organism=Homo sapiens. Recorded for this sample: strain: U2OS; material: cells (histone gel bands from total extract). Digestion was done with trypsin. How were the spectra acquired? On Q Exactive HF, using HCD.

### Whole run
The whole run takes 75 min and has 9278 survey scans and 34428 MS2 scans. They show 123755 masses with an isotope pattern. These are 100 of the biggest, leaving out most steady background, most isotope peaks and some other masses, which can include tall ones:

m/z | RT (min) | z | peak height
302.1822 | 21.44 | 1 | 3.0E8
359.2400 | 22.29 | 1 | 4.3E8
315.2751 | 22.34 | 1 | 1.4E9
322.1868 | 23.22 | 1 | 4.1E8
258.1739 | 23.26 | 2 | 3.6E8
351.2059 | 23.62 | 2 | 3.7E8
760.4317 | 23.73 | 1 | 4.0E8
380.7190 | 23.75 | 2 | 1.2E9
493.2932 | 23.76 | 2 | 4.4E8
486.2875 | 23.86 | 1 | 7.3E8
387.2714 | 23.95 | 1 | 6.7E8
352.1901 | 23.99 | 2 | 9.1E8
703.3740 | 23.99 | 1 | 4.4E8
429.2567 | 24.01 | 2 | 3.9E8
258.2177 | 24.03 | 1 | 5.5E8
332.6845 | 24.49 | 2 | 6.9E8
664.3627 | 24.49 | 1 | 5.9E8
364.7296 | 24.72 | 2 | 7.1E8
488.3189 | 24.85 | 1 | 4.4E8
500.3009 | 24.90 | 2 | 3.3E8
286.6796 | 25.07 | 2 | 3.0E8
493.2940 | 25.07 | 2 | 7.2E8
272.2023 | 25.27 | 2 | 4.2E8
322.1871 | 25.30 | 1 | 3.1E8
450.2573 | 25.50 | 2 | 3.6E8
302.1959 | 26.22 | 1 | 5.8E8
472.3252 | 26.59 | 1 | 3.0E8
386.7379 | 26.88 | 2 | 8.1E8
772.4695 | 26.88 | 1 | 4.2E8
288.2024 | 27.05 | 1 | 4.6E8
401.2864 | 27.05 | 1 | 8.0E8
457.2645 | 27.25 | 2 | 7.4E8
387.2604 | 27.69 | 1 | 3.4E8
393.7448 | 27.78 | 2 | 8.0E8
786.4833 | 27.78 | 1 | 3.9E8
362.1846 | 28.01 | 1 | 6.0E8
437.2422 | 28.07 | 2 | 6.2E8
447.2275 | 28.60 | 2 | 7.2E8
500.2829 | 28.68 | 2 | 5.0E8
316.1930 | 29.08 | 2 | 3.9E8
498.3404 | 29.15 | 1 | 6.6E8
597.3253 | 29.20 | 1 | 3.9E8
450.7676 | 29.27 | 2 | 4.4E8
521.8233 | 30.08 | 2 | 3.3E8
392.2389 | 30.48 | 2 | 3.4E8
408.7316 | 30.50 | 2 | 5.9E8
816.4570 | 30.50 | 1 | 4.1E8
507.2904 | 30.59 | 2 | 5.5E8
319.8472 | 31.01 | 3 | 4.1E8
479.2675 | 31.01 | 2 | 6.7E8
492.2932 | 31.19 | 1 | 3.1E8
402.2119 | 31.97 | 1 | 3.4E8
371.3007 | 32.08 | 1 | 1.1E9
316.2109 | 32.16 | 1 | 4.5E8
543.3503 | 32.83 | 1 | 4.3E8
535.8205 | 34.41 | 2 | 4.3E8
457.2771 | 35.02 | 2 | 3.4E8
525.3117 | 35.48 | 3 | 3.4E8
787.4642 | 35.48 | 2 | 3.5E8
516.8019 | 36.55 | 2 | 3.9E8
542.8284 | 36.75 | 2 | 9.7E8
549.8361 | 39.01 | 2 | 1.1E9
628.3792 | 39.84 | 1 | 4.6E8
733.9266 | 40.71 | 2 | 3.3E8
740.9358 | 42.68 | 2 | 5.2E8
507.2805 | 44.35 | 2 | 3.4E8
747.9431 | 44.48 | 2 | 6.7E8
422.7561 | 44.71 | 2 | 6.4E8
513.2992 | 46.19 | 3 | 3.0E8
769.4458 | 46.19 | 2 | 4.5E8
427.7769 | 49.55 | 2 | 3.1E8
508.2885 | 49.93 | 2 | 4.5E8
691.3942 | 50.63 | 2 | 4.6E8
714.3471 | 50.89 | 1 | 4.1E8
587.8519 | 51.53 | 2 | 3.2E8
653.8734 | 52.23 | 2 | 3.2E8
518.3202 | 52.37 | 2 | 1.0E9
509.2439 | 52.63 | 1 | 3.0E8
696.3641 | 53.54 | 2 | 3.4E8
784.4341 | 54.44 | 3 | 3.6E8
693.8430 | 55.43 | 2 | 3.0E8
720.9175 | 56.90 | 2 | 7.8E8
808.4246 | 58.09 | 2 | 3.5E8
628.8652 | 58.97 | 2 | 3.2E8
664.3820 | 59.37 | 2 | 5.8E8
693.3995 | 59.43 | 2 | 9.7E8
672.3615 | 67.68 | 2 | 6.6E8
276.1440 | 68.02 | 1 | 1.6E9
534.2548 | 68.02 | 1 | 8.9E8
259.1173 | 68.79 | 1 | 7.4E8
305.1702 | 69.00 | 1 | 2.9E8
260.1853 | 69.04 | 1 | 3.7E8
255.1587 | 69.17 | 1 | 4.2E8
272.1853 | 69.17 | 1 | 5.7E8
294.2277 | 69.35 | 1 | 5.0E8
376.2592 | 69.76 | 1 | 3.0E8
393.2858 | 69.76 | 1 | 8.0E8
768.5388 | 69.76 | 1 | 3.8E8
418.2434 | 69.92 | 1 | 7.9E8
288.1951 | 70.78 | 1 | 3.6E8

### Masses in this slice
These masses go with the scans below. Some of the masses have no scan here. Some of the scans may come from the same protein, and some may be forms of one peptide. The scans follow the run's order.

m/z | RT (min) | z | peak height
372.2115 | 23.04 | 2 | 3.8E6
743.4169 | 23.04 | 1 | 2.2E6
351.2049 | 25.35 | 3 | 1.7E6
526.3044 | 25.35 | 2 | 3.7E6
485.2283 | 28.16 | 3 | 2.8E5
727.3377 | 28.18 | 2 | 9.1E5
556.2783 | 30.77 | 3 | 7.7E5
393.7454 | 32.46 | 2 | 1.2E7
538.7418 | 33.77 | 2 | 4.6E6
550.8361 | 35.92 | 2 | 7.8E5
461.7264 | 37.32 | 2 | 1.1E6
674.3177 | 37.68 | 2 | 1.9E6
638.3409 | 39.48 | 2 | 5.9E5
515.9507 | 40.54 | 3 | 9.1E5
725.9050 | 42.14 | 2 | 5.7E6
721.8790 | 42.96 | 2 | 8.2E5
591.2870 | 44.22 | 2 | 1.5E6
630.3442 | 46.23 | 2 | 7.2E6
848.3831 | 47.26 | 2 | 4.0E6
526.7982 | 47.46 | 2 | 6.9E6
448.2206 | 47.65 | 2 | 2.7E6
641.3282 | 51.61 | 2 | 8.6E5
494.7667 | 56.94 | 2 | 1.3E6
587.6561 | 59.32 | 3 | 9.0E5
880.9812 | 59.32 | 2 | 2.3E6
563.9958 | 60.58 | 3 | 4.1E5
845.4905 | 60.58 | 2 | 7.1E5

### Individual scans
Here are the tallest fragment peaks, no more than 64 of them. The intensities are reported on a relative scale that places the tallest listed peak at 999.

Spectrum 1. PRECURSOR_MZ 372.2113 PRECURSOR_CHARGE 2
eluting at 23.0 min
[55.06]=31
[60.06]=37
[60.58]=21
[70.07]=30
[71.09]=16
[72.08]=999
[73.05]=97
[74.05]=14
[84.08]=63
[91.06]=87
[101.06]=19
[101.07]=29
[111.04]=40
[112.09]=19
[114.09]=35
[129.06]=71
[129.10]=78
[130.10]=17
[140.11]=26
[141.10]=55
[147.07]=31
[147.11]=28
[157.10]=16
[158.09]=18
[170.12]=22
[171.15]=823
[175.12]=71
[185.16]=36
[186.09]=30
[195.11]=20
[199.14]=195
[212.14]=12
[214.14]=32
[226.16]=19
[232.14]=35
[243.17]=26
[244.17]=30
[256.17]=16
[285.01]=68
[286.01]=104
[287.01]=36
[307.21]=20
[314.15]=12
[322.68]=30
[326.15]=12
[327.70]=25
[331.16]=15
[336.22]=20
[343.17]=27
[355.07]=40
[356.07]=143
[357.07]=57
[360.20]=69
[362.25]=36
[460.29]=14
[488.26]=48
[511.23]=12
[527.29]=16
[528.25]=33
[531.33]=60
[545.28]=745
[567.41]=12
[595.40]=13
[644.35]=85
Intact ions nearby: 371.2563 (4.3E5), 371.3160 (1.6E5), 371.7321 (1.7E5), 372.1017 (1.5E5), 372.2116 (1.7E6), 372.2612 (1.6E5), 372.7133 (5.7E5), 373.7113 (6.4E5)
Putative IDs:
#1 VVGQQGR [99%]
Source protein: Tripeptidyl-peptidase 1 (TPP1, O14773)
Peak assignments: imm. V 72.08, imm. Q 101.07, imm. R-17 112.09, internal VG-28 129.10, internal VG 157.10, y1-17 158.09, a2 171.15, y1 175.12, internal GQ 186.09, b2 199.14, y2 232.14, b3 256.17, internal GQQ 314.15, y6^2+ 322.68, y3-17 343.17, y3 360.20, y4 488.26, y5-17 528.25, y5 545.28, y6 644.35

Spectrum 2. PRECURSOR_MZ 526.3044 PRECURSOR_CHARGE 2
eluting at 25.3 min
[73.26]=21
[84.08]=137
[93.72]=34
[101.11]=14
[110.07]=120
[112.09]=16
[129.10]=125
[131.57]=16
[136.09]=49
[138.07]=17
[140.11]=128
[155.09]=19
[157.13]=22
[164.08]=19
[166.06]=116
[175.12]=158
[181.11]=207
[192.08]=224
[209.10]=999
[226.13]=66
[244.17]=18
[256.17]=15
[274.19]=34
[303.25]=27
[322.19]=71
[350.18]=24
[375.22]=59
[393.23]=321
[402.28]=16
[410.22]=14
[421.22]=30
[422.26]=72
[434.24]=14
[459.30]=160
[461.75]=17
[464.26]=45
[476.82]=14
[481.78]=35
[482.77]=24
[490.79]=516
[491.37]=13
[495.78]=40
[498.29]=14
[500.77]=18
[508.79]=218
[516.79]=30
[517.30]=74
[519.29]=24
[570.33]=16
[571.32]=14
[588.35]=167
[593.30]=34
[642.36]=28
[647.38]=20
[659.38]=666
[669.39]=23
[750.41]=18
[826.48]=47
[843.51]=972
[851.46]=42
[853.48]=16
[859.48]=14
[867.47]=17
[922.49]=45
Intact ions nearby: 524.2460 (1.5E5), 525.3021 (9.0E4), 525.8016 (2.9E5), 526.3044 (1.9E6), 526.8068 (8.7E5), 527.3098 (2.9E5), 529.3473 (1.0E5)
Putative IDs:
#1 AHK[Propionyl]AEGKVR [90%]
Source protein: Peroxiredoxin-5, mitochondrial (PRDX5, P30044)
Peak assignments: imm. K-17 84.08, imm. K 101.11, imm. H 110.07, imm. R-17 112.09, y1 175.12, a2 181.11, b2 209.10, internal K[Propionyl]A 256.17, y2 274.19, internal HK[Propionyl] 322.19, b3-18 375.22, b3 393.23, y3 402.28, y7^2+ 422.26, y4 459.30, b4 464.26, y8-18^2+ 481.78, y8^2+ 490.79, p-18^2+ 517.30, y5-17 571.32, y5 588.35, b5 593.30, y6-17 642.36, y6 659.38, y7-17 826.48, y7 843.51, b8-18 859.48

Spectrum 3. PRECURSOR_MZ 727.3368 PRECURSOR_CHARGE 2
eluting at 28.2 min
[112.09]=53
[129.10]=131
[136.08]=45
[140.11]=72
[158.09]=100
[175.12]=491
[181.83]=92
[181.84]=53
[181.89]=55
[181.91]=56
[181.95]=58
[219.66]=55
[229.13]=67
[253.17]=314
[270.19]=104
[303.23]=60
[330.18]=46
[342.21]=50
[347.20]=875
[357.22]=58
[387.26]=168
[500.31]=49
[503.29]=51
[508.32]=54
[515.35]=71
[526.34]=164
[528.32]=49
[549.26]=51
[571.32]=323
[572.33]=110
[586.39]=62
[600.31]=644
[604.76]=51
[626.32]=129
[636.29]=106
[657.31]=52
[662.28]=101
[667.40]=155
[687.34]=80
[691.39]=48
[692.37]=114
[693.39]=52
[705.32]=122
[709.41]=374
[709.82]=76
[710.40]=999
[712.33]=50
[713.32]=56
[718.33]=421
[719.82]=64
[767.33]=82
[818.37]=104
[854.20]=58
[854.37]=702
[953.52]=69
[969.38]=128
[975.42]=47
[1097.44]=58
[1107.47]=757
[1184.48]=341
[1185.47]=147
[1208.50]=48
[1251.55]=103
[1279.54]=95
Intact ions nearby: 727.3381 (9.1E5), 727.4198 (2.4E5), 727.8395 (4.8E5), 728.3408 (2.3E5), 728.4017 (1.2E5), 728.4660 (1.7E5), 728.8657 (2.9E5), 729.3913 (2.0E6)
Putative IDs:
#1 LRSQDSMSSDTAR [99%]
Source protein: DNA replication licensing factor MCM3 (MCM3, P25205)
Peak assignments: imm. R-17 112.09, y1-17 158.09, y1 175.12, y2-17 229.13, b2-17 253.17, b2 270.19, y3-17 330.18, y3 347.20, b3 357.22, y5 549.26, b5 600.31, b11^2+ 604.76, y6 636.29, y12-17^2+ 662.28, b6 687.34, p-18^2+ 718.33, y7 767.33, b7 818.37, y8 854.37, y9 969.38, b9-17 975.42, y10 1097.44, b10 1107.47, y11 1184.48, b11 1208.50, b12 1279.54

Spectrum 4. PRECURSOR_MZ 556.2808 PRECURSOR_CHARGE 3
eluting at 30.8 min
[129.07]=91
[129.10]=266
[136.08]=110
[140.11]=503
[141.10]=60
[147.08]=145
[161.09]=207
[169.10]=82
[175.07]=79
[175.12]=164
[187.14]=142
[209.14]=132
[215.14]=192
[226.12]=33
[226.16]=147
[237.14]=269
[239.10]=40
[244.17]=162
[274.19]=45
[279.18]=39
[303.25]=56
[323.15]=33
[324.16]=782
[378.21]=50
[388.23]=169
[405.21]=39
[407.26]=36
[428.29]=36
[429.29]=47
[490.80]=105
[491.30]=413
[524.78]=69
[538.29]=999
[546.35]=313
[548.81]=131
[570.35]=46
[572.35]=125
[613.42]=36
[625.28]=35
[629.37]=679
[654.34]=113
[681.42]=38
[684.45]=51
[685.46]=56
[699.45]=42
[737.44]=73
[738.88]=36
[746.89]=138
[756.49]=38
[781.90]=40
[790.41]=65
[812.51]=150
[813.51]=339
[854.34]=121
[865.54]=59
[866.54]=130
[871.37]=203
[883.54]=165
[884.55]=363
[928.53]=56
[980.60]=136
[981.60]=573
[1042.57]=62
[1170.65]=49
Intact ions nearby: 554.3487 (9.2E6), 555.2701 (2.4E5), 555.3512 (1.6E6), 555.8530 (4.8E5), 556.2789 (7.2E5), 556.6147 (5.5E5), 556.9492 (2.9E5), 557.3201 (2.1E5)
Putative IDs:
#1 SSGQHQNDK[Propionyl]GK[Propionyl]NVR [90%]
Source protein: Basigin (BSG, P35613)
Peak assignments: a2 147.08, b2 175.07, y1 175.12, y2 274.19, internal GQH 323.15, y3 388.23, y6^2+ 407.26, y4 572.35, b6 625.28, y5 629.37, y10^2+ 654.34, y12^2+ 746.89, y13-17^2+ 781.90, y13^2+ 790.41, y6 813.51, b8 854.34, y7 928.53, y8 1042.57, y9 1170.65

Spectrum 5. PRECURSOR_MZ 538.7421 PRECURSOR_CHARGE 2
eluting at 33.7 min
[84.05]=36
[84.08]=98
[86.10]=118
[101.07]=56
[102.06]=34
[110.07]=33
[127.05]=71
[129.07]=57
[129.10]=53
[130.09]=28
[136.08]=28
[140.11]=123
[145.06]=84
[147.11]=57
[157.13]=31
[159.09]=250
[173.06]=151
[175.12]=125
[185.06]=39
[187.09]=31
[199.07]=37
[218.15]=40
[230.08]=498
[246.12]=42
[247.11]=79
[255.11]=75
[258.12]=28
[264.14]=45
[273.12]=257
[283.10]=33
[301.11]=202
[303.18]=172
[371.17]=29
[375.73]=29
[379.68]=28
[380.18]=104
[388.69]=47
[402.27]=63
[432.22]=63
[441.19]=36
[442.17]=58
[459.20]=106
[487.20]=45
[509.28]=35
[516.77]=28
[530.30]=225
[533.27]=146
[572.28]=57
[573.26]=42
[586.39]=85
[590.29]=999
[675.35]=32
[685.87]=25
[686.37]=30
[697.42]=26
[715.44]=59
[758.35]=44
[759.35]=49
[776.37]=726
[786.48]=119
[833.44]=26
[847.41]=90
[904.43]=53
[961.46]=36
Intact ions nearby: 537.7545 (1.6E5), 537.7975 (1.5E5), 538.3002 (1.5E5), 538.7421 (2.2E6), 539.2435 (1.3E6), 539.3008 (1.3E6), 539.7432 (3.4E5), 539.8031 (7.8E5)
Putative IDs:
#1 DGGAWGTEQR [99%]
Source protein: Galectin-1 (LGALS1, P09382)
Peak assignments: imm. E-18 84.05, imm. Q 101.07, imm. E 102.06, internal GA 129.07, a2 145.06, imm. W 159.09, b2 173.06, y1 175.12, b3 230.08, internal AW 258.12, a4 273.12, b4-18 283.10, b4 301.11, y2 303.18, y6-18^2+ 379.68, y6-17^2+ 380.18, y6^2+ 388.69, y3 432.22, a5 459.20, b5 487.20, y4 533.27, y5-18 572.28, y5-17 573.26, y5 590.29, y6-17 759.35, y6 776.37, y7 847.41, y8 904.43, y9 961.46

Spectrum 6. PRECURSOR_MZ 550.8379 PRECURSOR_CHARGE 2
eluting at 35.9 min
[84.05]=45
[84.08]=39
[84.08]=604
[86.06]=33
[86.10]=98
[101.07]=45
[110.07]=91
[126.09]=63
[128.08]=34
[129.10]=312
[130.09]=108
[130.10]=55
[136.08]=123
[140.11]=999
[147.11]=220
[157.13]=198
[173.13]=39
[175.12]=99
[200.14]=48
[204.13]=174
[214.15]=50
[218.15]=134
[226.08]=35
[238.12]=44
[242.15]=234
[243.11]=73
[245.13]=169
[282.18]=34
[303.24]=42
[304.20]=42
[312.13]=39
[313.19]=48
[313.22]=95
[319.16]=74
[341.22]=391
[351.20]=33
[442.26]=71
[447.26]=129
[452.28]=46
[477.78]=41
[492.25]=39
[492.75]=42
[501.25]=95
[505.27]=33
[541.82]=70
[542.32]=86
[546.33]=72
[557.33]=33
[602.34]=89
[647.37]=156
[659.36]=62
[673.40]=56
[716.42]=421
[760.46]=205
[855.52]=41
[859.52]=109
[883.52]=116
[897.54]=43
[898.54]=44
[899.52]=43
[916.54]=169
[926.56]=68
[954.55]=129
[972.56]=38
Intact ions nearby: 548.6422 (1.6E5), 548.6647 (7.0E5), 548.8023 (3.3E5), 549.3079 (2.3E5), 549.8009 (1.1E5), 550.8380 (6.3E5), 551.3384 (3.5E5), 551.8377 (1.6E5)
Putative IDs:
#1 K[Propionyl]GVITVKDGK [90%]
Source protein: 60 kDa heat shock protein, mitochondrial (HSPD1, P10809)
Peak assignments: imm. K-17 84.08, imm. L/I 86.10, y1-18 129.10, y1-17 130.09, y1 147.11, a1 157.13, y2 204.13, a2 214.15, b2 242.15, a3 313.22, y3 319.16, b3 341.22, y4 447.26, b9^2+ 477.78, p-17^2+ 542.32, y5 546.33, y6 647.37, y7 760.46, y8 859.52, b8 897.54, y9-18 898.54, y9-17 899.52, y9 916.54, b9 954.55

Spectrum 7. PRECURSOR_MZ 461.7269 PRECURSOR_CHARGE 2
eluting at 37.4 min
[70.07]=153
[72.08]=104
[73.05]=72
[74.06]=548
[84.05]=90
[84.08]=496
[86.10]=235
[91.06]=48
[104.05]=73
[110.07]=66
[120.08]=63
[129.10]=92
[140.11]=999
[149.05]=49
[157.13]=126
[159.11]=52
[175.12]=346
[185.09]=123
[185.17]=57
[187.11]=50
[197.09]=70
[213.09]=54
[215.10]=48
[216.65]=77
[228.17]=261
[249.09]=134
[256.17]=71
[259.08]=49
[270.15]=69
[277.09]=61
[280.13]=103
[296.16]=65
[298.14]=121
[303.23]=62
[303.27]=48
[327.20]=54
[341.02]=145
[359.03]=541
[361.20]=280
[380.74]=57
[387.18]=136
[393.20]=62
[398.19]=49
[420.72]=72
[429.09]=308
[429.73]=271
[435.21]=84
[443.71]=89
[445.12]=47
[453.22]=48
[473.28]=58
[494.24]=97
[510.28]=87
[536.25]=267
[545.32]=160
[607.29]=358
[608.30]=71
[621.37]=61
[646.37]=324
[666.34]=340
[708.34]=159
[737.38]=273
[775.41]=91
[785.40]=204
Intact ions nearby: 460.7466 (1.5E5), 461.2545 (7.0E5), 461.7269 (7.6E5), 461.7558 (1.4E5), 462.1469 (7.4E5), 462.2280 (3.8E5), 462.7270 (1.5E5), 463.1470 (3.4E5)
Putative IDs:
#1 M[Oxidation]ETAIWR [98%]
Source protein: Isoform 4 of Cilia- and flagella-associated protein 65 (CFAP65, Q6ZU64-5)
Peak assignments: imm. T 74.06, imm. E-18 84.05, imm. L/I 86.10, imm. M 104.05, y1 175.12, b2-64 213.09, a2 249.09, b2-18 259.08, b2 277.09, y2 361.20, p-64^2+ 429.73, p-17^2+ 453.22, y4 545.32, y5 646.37, y6 775.41

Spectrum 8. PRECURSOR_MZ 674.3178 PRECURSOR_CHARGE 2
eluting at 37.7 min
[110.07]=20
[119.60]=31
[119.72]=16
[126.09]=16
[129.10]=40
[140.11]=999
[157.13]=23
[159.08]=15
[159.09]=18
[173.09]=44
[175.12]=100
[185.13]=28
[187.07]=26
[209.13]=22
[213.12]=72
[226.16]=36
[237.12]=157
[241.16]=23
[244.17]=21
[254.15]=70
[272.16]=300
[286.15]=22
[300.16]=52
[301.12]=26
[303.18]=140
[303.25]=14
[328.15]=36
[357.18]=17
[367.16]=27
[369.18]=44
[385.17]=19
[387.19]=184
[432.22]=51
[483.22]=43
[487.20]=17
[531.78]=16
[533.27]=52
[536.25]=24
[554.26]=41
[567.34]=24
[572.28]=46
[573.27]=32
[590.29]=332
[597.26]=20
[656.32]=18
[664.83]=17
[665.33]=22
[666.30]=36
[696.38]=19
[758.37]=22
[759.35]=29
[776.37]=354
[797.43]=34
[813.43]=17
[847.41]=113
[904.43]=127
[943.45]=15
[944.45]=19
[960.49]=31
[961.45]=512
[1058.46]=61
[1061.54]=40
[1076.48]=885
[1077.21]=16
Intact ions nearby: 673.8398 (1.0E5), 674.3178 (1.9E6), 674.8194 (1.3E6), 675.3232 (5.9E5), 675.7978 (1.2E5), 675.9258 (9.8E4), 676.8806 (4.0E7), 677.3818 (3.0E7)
Compared with scan 5, this peptide measures about 271.15 Da heavier. Recurring here: scan 5's y2, y3, y4, y5, y6, y7, y8 and y9.
Putative IDs:
#1 SK[Propionyl]DGGAWGTEQR [90%]
Source protein: Galectin-1 (LGALS1, P09382)
Peak assignments: internal GT 159.08, imm. W 159.09, y1 175.12, a2 244.17, b2-18 254.15, b2 272.16, internal K[Propionyl]D 300.16, internal DGGA 301.12, y2 303.18, internal K[Propionyl]DG 357.18, b3-18 369.18, b3 387.19, y3 432.22, b5-18 483.22, y4 533.27, b6-18 554.26, y5-17 573.27, y5 590.29, y6-18 758.37, y6-17 759.35, y6 776.37, y7 847.41, y8 904.43, y9 961.45, y10-18 1058.46, y10 1076.48

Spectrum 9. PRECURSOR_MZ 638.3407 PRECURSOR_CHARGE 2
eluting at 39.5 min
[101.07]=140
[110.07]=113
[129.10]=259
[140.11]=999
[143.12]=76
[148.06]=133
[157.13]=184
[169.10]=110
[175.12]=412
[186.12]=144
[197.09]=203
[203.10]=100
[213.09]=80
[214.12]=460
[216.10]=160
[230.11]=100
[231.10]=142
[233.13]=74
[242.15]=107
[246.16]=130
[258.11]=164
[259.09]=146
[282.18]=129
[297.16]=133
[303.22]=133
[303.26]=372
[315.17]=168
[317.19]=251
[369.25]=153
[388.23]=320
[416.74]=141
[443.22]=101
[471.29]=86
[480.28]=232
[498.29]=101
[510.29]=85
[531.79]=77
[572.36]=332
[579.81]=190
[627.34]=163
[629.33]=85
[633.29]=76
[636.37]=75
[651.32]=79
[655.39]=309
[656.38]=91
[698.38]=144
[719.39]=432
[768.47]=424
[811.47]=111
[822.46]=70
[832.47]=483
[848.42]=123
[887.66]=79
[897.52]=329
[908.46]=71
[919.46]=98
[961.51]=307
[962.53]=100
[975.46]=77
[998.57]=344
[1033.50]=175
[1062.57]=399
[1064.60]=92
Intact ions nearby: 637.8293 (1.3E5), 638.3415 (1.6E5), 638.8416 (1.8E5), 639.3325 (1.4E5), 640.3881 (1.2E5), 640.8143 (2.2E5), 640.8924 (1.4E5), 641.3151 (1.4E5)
Putative IDs:
#1 VNTELM[Oxidation]K[Propionyl]AAAR [90%]
Source protein: Tripeptidyl-peptidase 1 (TPP1, O14773)
Peak assignments: y1 175.12, a2 186.12, b2-17 197.09, b2 214.12, y2 246.16, b3-18 297.16, b3 315.17, y3 317.19, y4 388.23, y7^2+ 416.74, y5 572.36, y10-18^2+ 579.81, p-18^2+ 629.33, y6-64 655.39, y6 719.39, y7-64 768.47, y7 832.47, y8-64 897.52, y8 961.51, y9-64 998.57, y9 1062.57

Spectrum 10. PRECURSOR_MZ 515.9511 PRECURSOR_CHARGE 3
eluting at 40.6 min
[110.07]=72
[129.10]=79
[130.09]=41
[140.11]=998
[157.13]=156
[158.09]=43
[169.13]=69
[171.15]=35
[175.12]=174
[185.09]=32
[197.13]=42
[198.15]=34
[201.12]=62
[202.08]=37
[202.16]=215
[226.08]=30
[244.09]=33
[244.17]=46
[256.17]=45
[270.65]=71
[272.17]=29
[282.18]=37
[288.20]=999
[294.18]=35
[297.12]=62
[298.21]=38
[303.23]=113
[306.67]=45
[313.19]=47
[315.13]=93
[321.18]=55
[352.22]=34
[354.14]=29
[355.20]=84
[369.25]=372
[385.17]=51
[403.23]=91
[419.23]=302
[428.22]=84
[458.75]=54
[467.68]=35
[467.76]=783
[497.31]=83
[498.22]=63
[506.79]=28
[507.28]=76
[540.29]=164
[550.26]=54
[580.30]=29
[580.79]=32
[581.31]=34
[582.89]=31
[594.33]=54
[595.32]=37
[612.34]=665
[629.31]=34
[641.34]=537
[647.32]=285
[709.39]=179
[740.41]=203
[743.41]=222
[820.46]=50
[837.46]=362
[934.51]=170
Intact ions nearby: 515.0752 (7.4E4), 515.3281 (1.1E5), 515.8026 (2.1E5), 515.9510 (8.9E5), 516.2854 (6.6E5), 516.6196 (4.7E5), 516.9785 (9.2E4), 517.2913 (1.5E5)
Putative IDs:
#1 [Propionyl]-KK[Propionyl]QDPPVTHDLR [60%]
#2 K[Propionyl]K[Propionyl]QDPPVTHDLR [25%]
Source protein: DnaJ homolog subfamily B member 1 (DNAJB1, P25685)
Peak assignments under the best match: imm. H 110.07, a1 157.13, y1-17 158.09, internal PV-28 169.13, y1 175.12, internal PV 197.13, internal VT 201.12, internal QD 244.09, y4^2+ 270.65, y2 288.20, internal PPV 294.18, b4^2+ 306.67, internal K[Propionyl]Q 313.19, y5^2+ 321.18, b2-17 352.22, internal THD 354.14, b5^2+ 355.20, b2 369.25, y3 403.23, y7^2+ 419.23, internal K[Propionyl]QD 428.22, y8-18^2+ 458.75, y8^2+ 467.76, b3 497.31, y4 540.29, internal PVTHD 550.26, y10-18^2+ 580.30, y10-17^2+ 580.79, b4-18 594.33, b4 612.34, y5 641.34, internal PPVTHD 647.32, b5 709.39, y6 740.41, y7 837.46, y8 934.51

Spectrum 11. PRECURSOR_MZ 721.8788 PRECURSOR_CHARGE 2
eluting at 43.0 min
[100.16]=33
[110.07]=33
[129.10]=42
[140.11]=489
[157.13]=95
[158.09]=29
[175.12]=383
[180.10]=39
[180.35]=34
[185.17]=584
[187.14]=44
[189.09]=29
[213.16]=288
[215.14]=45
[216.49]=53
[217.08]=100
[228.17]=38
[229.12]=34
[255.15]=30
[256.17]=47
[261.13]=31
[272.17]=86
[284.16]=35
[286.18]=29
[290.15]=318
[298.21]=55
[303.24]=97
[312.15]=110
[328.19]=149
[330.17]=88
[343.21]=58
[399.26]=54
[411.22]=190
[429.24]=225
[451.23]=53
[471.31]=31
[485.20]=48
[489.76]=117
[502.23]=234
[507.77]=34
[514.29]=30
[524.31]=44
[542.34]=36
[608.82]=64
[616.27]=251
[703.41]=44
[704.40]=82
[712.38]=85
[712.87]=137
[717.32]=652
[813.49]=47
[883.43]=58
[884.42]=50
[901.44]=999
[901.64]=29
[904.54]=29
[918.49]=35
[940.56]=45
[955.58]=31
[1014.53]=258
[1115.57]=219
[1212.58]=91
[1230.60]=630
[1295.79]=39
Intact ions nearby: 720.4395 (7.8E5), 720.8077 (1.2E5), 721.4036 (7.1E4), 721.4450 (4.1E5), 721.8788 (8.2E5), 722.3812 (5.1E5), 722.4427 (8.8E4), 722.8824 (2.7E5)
Putative IDs:
#1 VIDTIK[Propionyl]TNPDDR [90%]
Source protein: Thymidylate synthase (TYMS, P04818)
Peak assignments: y1-17 158.09, y1 175.12, a2 185.17, internal TI-28 187.14, internal DT-28 189.09, b2 213.16, internal TI 215.14, internal DT 217.08, internal ID 229.12, internal K[Propionyl]T 286.18, y2 290.15, internal IK[Propionyl] 298.21, b3 328.19, internal IDT 330.17, internal TIK[Propionyl] 399.26, b4-18 411.22, b4 429.24, y7^2+ 451.23, y4-17 485.20, y4 502.23, y8^2+ 507.77, internal DTIK[Propionyl] 514.29, b5-18 524.31, y5 616.27, p-18^2+ 712.87, y6 717.32, y7-18 883.43, y7 901.44, y8 1014.53, y9 1115.57, y10-18 1212.58, y10 1230.60

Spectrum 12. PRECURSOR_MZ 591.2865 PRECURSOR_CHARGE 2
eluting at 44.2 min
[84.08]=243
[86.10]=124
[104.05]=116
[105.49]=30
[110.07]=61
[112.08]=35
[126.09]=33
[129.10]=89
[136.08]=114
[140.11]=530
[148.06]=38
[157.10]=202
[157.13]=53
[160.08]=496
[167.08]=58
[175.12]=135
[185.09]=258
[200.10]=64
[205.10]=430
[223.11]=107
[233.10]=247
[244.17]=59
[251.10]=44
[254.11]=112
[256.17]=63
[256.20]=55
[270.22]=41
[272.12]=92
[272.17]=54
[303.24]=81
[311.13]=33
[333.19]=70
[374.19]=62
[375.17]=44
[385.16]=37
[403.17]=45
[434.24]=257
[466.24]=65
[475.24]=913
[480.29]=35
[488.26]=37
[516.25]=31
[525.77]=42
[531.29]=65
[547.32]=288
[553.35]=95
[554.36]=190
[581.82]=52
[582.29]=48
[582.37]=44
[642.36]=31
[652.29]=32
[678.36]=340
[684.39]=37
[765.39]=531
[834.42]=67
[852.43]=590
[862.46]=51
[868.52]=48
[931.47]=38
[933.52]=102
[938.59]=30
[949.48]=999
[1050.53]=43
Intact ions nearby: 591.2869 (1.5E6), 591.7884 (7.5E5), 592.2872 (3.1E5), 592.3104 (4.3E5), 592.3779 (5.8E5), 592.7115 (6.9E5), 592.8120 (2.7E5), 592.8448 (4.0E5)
Putative IDs:
#1 MTPSSMLTTGR [99%]
Source protein: Dual specificity protein phosphatase 12 (DUSP12, Q9UNI6)
Peak assignments: imm. L/I 86.10, imm. M 104.05, internal PS-28 157.10, internal PS-18 167.08, y1 175.12, internal PS 185.09, a2 205.10, b2 233.10, internal PSS-18 254.11, internal PSS 272.12, y3 333.19, y7-18^2+ 374.19, internal PSSM 403.17, y4 434.24, y9-18^2+ 466.24, y9^2+ 475.24, internal PSSML 516.25, y5 547.32, y6 678.36, y7 765.39, y8-18 834.42, y8 852.43, y9-18 931.47, y9 949.48, y10 1050.53

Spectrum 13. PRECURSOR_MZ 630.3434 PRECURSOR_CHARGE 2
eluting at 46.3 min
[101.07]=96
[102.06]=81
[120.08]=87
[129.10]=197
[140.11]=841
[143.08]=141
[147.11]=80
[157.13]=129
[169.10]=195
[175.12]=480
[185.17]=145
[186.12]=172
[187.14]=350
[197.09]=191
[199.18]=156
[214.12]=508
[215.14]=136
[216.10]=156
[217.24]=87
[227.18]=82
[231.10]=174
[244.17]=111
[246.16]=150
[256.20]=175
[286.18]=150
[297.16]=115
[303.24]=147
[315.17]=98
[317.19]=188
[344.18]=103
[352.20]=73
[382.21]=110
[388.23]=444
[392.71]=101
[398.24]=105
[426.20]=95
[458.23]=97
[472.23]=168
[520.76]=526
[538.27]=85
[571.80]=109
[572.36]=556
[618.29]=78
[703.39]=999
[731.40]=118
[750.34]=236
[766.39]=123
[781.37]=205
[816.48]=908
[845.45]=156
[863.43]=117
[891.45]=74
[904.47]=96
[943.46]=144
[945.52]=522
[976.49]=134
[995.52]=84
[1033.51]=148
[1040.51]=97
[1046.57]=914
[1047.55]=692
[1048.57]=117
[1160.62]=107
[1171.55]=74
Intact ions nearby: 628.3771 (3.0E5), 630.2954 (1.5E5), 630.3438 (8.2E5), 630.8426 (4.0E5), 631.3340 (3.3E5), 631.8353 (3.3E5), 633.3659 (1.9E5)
Compared with scan 9, the neutral mass is about 15.99 Da lighter. Recurring here: that scan's b2, b3, y1, y2, y3, y4 and y5. Moved by the same mass: that scan's y6 to 703.39, y7 to 816.48, y8 to 945.52, y9 to 1046.57.
Putative IDs:
#1 VNTELMK[Propionyl]AAAR [90%]
Source protein: Tripeptidyl-peptidase 1 (TPP1, O14773)
Peak assignments: imm. E 102.06, internal AA 143.08, y1 175.12, a2 186.12, b2-17 197.09, b2 214.12, internal NT 216.10, internal TE 231.10, y2 246.16, b3-18 297.16, b3 315.17, y3 317.19, internal TEL 344.18, y6^2+ 352.20, y4 388.23, internal K[Propionyl]AAA 398.24, b4-18 426.20, y10-18^2+ 571.80, y5 572.36, y6 703.39, y7 816.48, y8 945.52, y9 1046.57, y10 1160.62

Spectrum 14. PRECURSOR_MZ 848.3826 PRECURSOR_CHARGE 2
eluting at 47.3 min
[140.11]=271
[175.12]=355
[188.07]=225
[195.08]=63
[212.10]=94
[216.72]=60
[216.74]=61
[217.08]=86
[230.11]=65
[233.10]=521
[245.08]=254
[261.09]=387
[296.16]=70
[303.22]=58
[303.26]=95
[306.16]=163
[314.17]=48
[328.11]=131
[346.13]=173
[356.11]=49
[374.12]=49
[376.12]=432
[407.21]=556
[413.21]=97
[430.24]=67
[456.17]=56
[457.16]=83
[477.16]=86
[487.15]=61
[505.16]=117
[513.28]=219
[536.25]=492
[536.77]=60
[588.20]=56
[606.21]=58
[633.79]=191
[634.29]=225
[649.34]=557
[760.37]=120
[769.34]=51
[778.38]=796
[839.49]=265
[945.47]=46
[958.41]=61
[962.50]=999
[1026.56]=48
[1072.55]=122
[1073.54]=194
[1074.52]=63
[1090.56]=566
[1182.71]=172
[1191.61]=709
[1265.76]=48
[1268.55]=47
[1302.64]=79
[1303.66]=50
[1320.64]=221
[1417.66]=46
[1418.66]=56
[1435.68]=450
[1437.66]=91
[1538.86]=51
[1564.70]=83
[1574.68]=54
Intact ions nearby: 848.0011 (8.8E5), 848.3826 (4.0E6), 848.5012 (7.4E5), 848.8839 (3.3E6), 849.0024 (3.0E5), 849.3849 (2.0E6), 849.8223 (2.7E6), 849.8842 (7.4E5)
Putative IDs:
#1 MEDETQK[Propionyl]ELETMR [90%]
Source protein: Phosphatidylinositol transfer protein beta isoform (PITPNB, P48739)
Peak assignments: y1 175.12, internal TQ-18 212.10, internal ED-28 217.08, internal TQ 230.11, a2 233.10, internal ED 245.08, b2 261.09, internal K[Propionyl]E-18 296.16, y2 306.16, internal K[Propionyl]E 314.17, internal DET-18 328.11, internal DET 346.13, internal EDE-18 356.11, internal EDE 374.12, b3 376.12, y3 407.21, a4 477.16, b4-18 487.15, b4 505.16, y4 536.25, y8-18^2+ 536.77, b5-18 588.20, b5 606.21, y5 649.34, y6-18 760.37, y6 778.38, y7-17 945.47, y7 962.50, y8-18 1072.55, y8-17 1073.54, y8 1090.56, y9 1191.61, y10-18 1302.64, y10 1320.64, y11-18 1417.66, y11-17 1418.66, y11 1435.68, y12 1564.70

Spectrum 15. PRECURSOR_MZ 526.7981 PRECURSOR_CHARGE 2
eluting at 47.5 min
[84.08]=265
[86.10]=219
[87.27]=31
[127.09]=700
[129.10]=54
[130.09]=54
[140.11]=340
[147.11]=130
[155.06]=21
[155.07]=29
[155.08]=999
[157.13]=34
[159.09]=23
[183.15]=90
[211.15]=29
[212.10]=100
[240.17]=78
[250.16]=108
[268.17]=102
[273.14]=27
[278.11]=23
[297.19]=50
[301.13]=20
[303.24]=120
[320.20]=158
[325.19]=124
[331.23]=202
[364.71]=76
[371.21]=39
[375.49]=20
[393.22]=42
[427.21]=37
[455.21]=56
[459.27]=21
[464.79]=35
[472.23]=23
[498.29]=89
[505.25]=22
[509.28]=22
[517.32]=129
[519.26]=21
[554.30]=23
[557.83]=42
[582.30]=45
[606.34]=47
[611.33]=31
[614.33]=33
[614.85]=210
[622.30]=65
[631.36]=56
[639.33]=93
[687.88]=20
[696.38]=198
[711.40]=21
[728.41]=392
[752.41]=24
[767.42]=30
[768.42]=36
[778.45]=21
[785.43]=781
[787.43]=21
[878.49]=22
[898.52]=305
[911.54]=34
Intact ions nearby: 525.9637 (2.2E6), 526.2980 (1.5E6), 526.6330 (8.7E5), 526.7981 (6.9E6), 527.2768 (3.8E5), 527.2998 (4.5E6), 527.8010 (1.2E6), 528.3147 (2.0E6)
Putative IDs:
#1 GPLGPNWK[Propionyl]K [90%]
Source protein: Phosphatidylinositol transfer protein beta isoform (PITPNB, P48739)
Peak assignments: imm. K-17 84.08, imm. L/I 86.10, a2 127.09, y1-18 129.10, y1-17 130.09, y1 147.11, b2 155.08, imm. W 159.09, internal PL-28 183.15, internal PL 211.15, internal PN 212.10, a3 240.17, b3-18 250.16, b3 268.17, internal NW-28 273.14, a4 297.19, internal NW 301.13, b4 325.19, y2 331.23, y5^2+ 364.71, internal WK[Propionyl] 371.21, y6^2+ 393.22, internal GPNW 455.21, y8^2+ 498.29, y3 517.32, b6-17 519.26, internal PNWK[Propionyl] 582.30, y4-17 614.33, y4 631.36, y5 728.41, y6 785.43, y7 898.52

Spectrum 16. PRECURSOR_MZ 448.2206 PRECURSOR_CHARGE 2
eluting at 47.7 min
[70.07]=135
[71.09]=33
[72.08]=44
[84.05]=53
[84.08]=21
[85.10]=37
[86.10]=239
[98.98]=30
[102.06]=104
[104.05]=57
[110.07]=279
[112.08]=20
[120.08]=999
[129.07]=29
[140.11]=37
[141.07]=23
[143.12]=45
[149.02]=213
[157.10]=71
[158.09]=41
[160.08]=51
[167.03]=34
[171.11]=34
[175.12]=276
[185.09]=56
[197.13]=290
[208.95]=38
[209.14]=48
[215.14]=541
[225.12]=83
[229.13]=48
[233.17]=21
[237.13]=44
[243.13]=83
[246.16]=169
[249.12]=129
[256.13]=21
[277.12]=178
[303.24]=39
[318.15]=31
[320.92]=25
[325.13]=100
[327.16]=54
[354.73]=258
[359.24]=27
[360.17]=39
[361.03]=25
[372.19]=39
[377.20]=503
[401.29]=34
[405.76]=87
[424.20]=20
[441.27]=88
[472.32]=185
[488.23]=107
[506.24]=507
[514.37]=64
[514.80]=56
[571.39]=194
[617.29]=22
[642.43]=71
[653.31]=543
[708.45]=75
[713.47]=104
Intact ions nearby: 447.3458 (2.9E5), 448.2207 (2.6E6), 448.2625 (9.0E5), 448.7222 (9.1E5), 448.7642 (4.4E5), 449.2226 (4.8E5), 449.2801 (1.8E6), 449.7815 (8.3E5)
Putative IDs:
#1 ELFEMAR [98%]
Source protein: 26S proteasome regulatory subunit 7 (PSMC2, P35998)
Peak assignments: imm. E-18 84.05, imm. L/I 86.10, a1 102.06, imm. M 104.05, imm. F 120.08, y1-17 158.09, y1 175.12, a2 215.14, b2-18 225.12, y2-17 229.13, b2 243.13, y2 246.16, internal FE-28 249.12, internal FE 277.12, y5-18^2+ 318.15, y5^2+ 327.16, y3-17 360.17, b3-18 372.19, y3 377.20, y4-18 488.23, y4 506.24, y5 653.31

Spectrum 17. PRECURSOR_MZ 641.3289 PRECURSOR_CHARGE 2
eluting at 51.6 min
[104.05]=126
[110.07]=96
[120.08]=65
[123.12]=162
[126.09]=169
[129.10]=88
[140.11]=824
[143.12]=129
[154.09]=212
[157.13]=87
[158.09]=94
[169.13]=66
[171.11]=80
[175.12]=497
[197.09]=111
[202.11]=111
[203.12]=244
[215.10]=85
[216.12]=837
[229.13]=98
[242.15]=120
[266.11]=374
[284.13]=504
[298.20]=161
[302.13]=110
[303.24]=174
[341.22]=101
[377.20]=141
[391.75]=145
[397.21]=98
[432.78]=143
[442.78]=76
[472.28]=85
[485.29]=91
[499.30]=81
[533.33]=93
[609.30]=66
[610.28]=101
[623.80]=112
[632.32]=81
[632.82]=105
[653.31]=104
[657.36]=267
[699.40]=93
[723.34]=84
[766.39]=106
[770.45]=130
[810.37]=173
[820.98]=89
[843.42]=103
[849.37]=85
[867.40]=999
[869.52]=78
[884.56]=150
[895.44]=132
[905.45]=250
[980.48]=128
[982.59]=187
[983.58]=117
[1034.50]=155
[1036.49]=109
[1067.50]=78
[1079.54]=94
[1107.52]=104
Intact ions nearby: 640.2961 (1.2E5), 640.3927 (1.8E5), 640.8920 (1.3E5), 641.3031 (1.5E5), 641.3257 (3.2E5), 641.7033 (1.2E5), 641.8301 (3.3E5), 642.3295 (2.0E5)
Against scan 16, the neutral mass is about 386.22 Da heavier. Recurring here: scan 16's y1, y3 and y5.
Putative IDs:
#1 MVRELFEMAR [99%]
Source protein: 26S proteasome regulatory subunit 7 (PSMC2, P35998)
Peak assignments: imm. M 104.05, imm. F 120.08, y1-17 158.09, y1 175.12, a2 203.12, y2-17 229.13, y3 377.20, p-18^2+ 632.32, p-17^2+ 632.82, y5 653.31, y6 766.39, y7 895.44, b7 905.45, y8-17 1034.50, b8 1036.49, a9 1079.54, b9 1107.52

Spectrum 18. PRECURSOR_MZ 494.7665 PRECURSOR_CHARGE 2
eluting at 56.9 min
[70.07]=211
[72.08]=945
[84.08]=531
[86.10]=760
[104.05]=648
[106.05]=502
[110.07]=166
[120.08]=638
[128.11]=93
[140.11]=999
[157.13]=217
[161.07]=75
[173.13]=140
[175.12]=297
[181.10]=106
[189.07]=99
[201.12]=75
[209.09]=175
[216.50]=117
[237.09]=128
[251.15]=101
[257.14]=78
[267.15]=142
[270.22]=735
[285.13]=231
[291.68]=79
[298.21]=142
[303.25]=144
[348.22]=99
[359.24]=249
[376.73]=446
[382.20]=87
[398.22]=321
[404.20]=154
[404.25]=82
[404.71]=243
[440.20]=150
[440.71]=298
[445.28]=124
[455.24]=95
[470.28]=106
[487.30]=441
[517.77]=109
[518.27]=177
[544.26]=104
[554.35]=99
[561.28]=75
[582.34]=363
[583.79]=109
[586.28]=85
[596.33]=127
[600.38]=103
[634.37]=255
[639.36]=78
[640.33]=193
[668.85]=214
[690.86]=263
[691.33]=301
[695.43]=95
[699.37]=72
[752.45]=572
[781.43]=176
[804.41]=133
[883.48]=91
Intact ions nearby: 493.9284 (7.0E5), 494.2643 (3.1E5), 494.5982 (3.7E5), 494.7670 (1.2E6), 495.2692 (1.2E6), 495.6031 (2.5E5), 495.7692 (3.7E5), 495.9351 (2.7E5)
Putative IDs:
#1 K[Propionyl]LFHLGMS [85%]
Source protein: Sulfide:quinone oxidoreductase, mitochondrial (SQOR, Q9Y6N5)
Peak assignments: imm. L/I 86.10, imm. M 104.05, y1 106.05, imm. H 110.07, imm. F 120.08, a1 157.13, internal GM-28 161.07, internal GM 189.07, y2 237.09, internal HL 251.15, internal FH-28 257.14, a2 270.22, internal FH 285.13, b4^2+ 291.68, b2 298.21, b5^2+ 348.22, b6^2+ 376.73, internal LFH 398.22, b3 445.28, internal FHLG 455.24, y5 544.26, a4 554.35, b4 582.34, y6 691.33, b5 695.43, b6 752.45, y7 804.41, b7 883.48

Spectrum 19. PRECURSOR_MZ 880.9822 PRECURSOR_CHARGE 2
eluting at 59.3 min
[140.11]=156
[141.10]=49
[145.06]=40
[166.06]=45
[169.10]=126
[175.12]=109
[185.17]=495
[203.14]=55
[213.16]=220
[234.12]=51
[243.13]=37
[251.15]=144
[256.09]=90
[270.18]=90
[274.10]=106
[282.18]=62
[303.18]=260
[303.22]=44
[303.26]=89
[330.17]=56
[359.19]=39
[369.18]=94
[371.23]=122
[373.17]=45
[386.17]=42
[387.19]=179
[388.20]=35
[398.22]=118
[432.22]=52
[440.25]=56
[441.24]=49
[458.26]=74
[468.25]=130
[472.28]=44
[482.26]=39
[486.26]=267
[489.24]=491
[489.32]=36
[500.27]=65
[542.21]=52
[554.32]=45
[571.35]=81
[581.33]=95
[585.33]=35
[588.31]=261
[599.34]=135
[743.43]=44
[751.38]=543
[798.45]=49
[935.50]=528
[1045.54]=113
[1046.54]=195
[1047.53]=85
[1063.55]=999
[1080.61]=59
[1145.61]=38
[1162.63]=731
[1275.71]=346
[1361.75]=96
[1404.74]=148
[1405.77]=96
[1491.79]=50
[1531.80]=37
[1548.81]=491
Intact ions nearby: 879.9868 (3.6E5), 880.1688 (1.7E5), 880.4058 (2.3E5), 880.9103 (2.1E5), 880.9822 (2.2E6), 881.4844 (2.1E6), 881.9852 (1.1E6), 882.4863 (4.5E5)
Putative IDs:
#1 VIGSELVQK[Propionyl]YVGEGAR [90%]
Source protein: 26S proteasome regulatory subunit 7 (PSMC2, P35998)
Peak assignments: internal GS 145.06, y1 175.12, a2 185.17, b2 213.16, internal EL 243.13, internal GSE-18 256.09, b3 270.18, internal GSE 274.10, y3 303.18, internal SEL 330.17, internal IGSE 387.19, y4 432.22, a5 458.26, y8^2+ 468.25, b5 486.26, y5 489.24, a6 571.35, b6-18 581.33, y6 588.31, b6 599.34, y7 751.38, y8 935.50, y9-18 1045.54, y9 1063.55, y10-17 1145.61, y10 1162.63, y11 1275.71, y12 1404.74, y13 1491.79, y14 1548.81

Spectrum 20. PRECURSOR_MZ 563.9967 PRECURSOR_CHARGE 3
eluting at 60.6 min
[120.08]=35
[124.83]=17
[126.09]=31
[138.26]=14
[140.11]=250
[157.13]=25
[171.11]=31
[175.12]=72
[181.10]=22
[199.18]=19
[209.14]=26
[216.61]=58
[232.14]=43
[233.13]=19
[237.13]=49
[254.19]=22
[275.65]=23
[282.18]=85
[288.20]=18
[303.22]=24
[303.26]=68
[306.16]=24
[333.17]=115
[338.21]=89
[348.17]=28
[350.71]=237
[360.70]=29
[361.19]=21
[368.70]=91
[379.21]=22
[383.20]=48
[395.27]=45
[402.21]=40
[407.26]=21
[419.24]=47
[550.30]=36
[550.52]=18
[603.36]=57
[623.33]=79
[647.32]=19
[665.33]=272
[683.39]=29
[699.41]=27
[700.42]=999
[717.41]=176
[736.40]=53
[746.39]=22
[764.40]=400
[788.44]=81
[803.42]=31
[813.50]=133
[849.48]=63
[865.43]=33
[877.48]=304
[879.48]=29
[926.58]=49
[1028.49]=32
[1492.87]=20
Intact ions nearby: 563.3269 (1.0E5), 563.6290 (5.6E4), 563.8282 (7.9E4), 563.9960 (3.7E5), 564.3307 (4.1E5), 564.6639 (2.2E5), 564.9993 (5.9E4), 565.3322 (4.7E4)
Putative IDs:
#1 HVEK[Propionyl]DVLIPK[Propionyl]IMR [90%]
Source protein: COX assembly mitochondrial protein homolog (CMC1, Q7Z7K0)
Peak assignments: y1 175.12, a2 209.14, b2 237.13, internal PK[Propionyl]-28 254.19, b4^2+ 275.65, internal PK[Propionyl] 282.18, y2 306.16, b5^2+ 333.17, b3-18 348.17, y5^2+ 350.71, internal IPK[Propionyl] 395.27, y3-17 402.21, y6^2+ 407.26, y3 419.24, b4 550.30, y4 603.36, b5-18 647.32, b5 665.33, y5-17 683.39, y5 700.42, a6 736.40, b6-18 746.39, b6 764.40, y6 813.50, a7 849.48, b7 877.48, y7 926.58

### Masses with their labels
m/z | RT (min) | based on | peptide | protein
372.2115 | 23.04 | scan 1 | VVGQQGR | TPP1
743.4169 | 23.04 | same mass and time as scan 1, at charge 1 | VVGQQGR | TPP1
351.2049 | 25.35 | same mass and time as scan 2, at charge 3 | AHK[Propionyl]AEGKVR | PRDX5
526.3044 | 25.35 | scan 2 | AHK[Propionyl]AEGKVR | PRDX5
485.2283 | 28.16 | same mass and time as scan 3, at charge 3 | LRSQDSMSSDTAR | MCM3
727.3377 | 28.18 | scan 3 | LRSQDSMSSDTAR | MCM3
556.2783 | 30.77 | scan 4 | SSGQHQNDK[Propionyl]GK[Propionyl]NVR | BSG
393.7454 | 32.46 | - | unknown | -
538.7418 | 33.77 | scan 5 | DGGAWGTEQR | LGALS1
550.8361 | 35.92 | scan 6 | K[Propionyl]GVITVKDGK | HSPD1
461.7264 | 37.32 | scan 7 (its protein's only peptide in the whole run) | M[Oxidation]ETAIWR | CFAP65 (rests on one peptide)
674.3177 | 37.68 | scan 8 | SK[Propionyl]DGGAWGTEQR | LGALS1
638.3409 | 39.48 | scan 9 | VNTELM[Oxidation]K[Propionyl]AAAR | TPP1
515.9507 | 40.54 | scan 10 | [Propionyl]-KK[Propionyl]QDPPVTHDLR (site uncertain) | DNAJB1
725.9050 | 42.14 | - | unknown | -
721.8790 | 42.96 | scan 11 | VIDTIK[Propionyl]TNPDDR | TYMS
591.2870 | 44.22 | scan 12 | MTPSSMLTTGR | DUSP12
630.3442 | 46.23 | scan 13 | VNTELMK[Propionyl]AAAR | TPP1
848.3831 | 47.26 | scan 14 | MEDETQK[Propionyl]ELETMR | PITPNB
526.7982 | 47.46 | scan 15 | GPLGPNWK[Propionyl]K | PITPNB
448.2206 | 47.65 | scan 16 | ELFEMAR | PSMC2
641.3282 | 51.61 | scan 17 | MVRELFEMAR | PSMC2
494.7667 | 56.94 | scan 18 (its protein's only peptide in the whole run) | K[Propionyl]LFHLGMS | SQOR (rests on one peptide)
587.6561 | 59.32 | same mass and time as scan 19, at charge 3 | VIGSELVQK[Propionyl]YVGEGAR | PSMC2
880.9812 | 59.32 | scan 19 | VIGSELVQK[Propionyl]YVGEGAR | PSMC2
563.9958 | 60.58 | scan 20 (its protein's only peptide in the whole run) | HVEK[Propionyl]DVLIPK[Propionyl]IMR | CMC1 (rests on one peptide)
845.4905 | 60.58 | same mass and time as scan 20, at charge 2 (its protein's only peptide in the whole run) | HVEK[Propionyl]DVLIPK[Propionyl]IMR | CMC1 (rests on one peptide)

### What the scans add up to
- Scans 1, 9 and 13: 2 peptides of Tripeptidyl-peptidase 1 (TPP1, O14773). These scans cover residues 260-266 and 340-350 of its 563 residues.
- Scans 5 and 8: 2 peptides of Galectin-1 (LGALS1, P09382). These scans cover residues 63-74 of its 135 residues.
- Scans 14 and 15: 2 peptides of Phosphatidylinositol transfer protein beta isoform (PITPNB, P48739). These scans cover residues 171-179 and 246-258 of its 271 residues.
- Scans 16, 17 and 19: 3 peptides of 26S proteasome regulatory subunit 7 (PSMC2, P35998). These scans cover residues 240-265 of its 433 residues.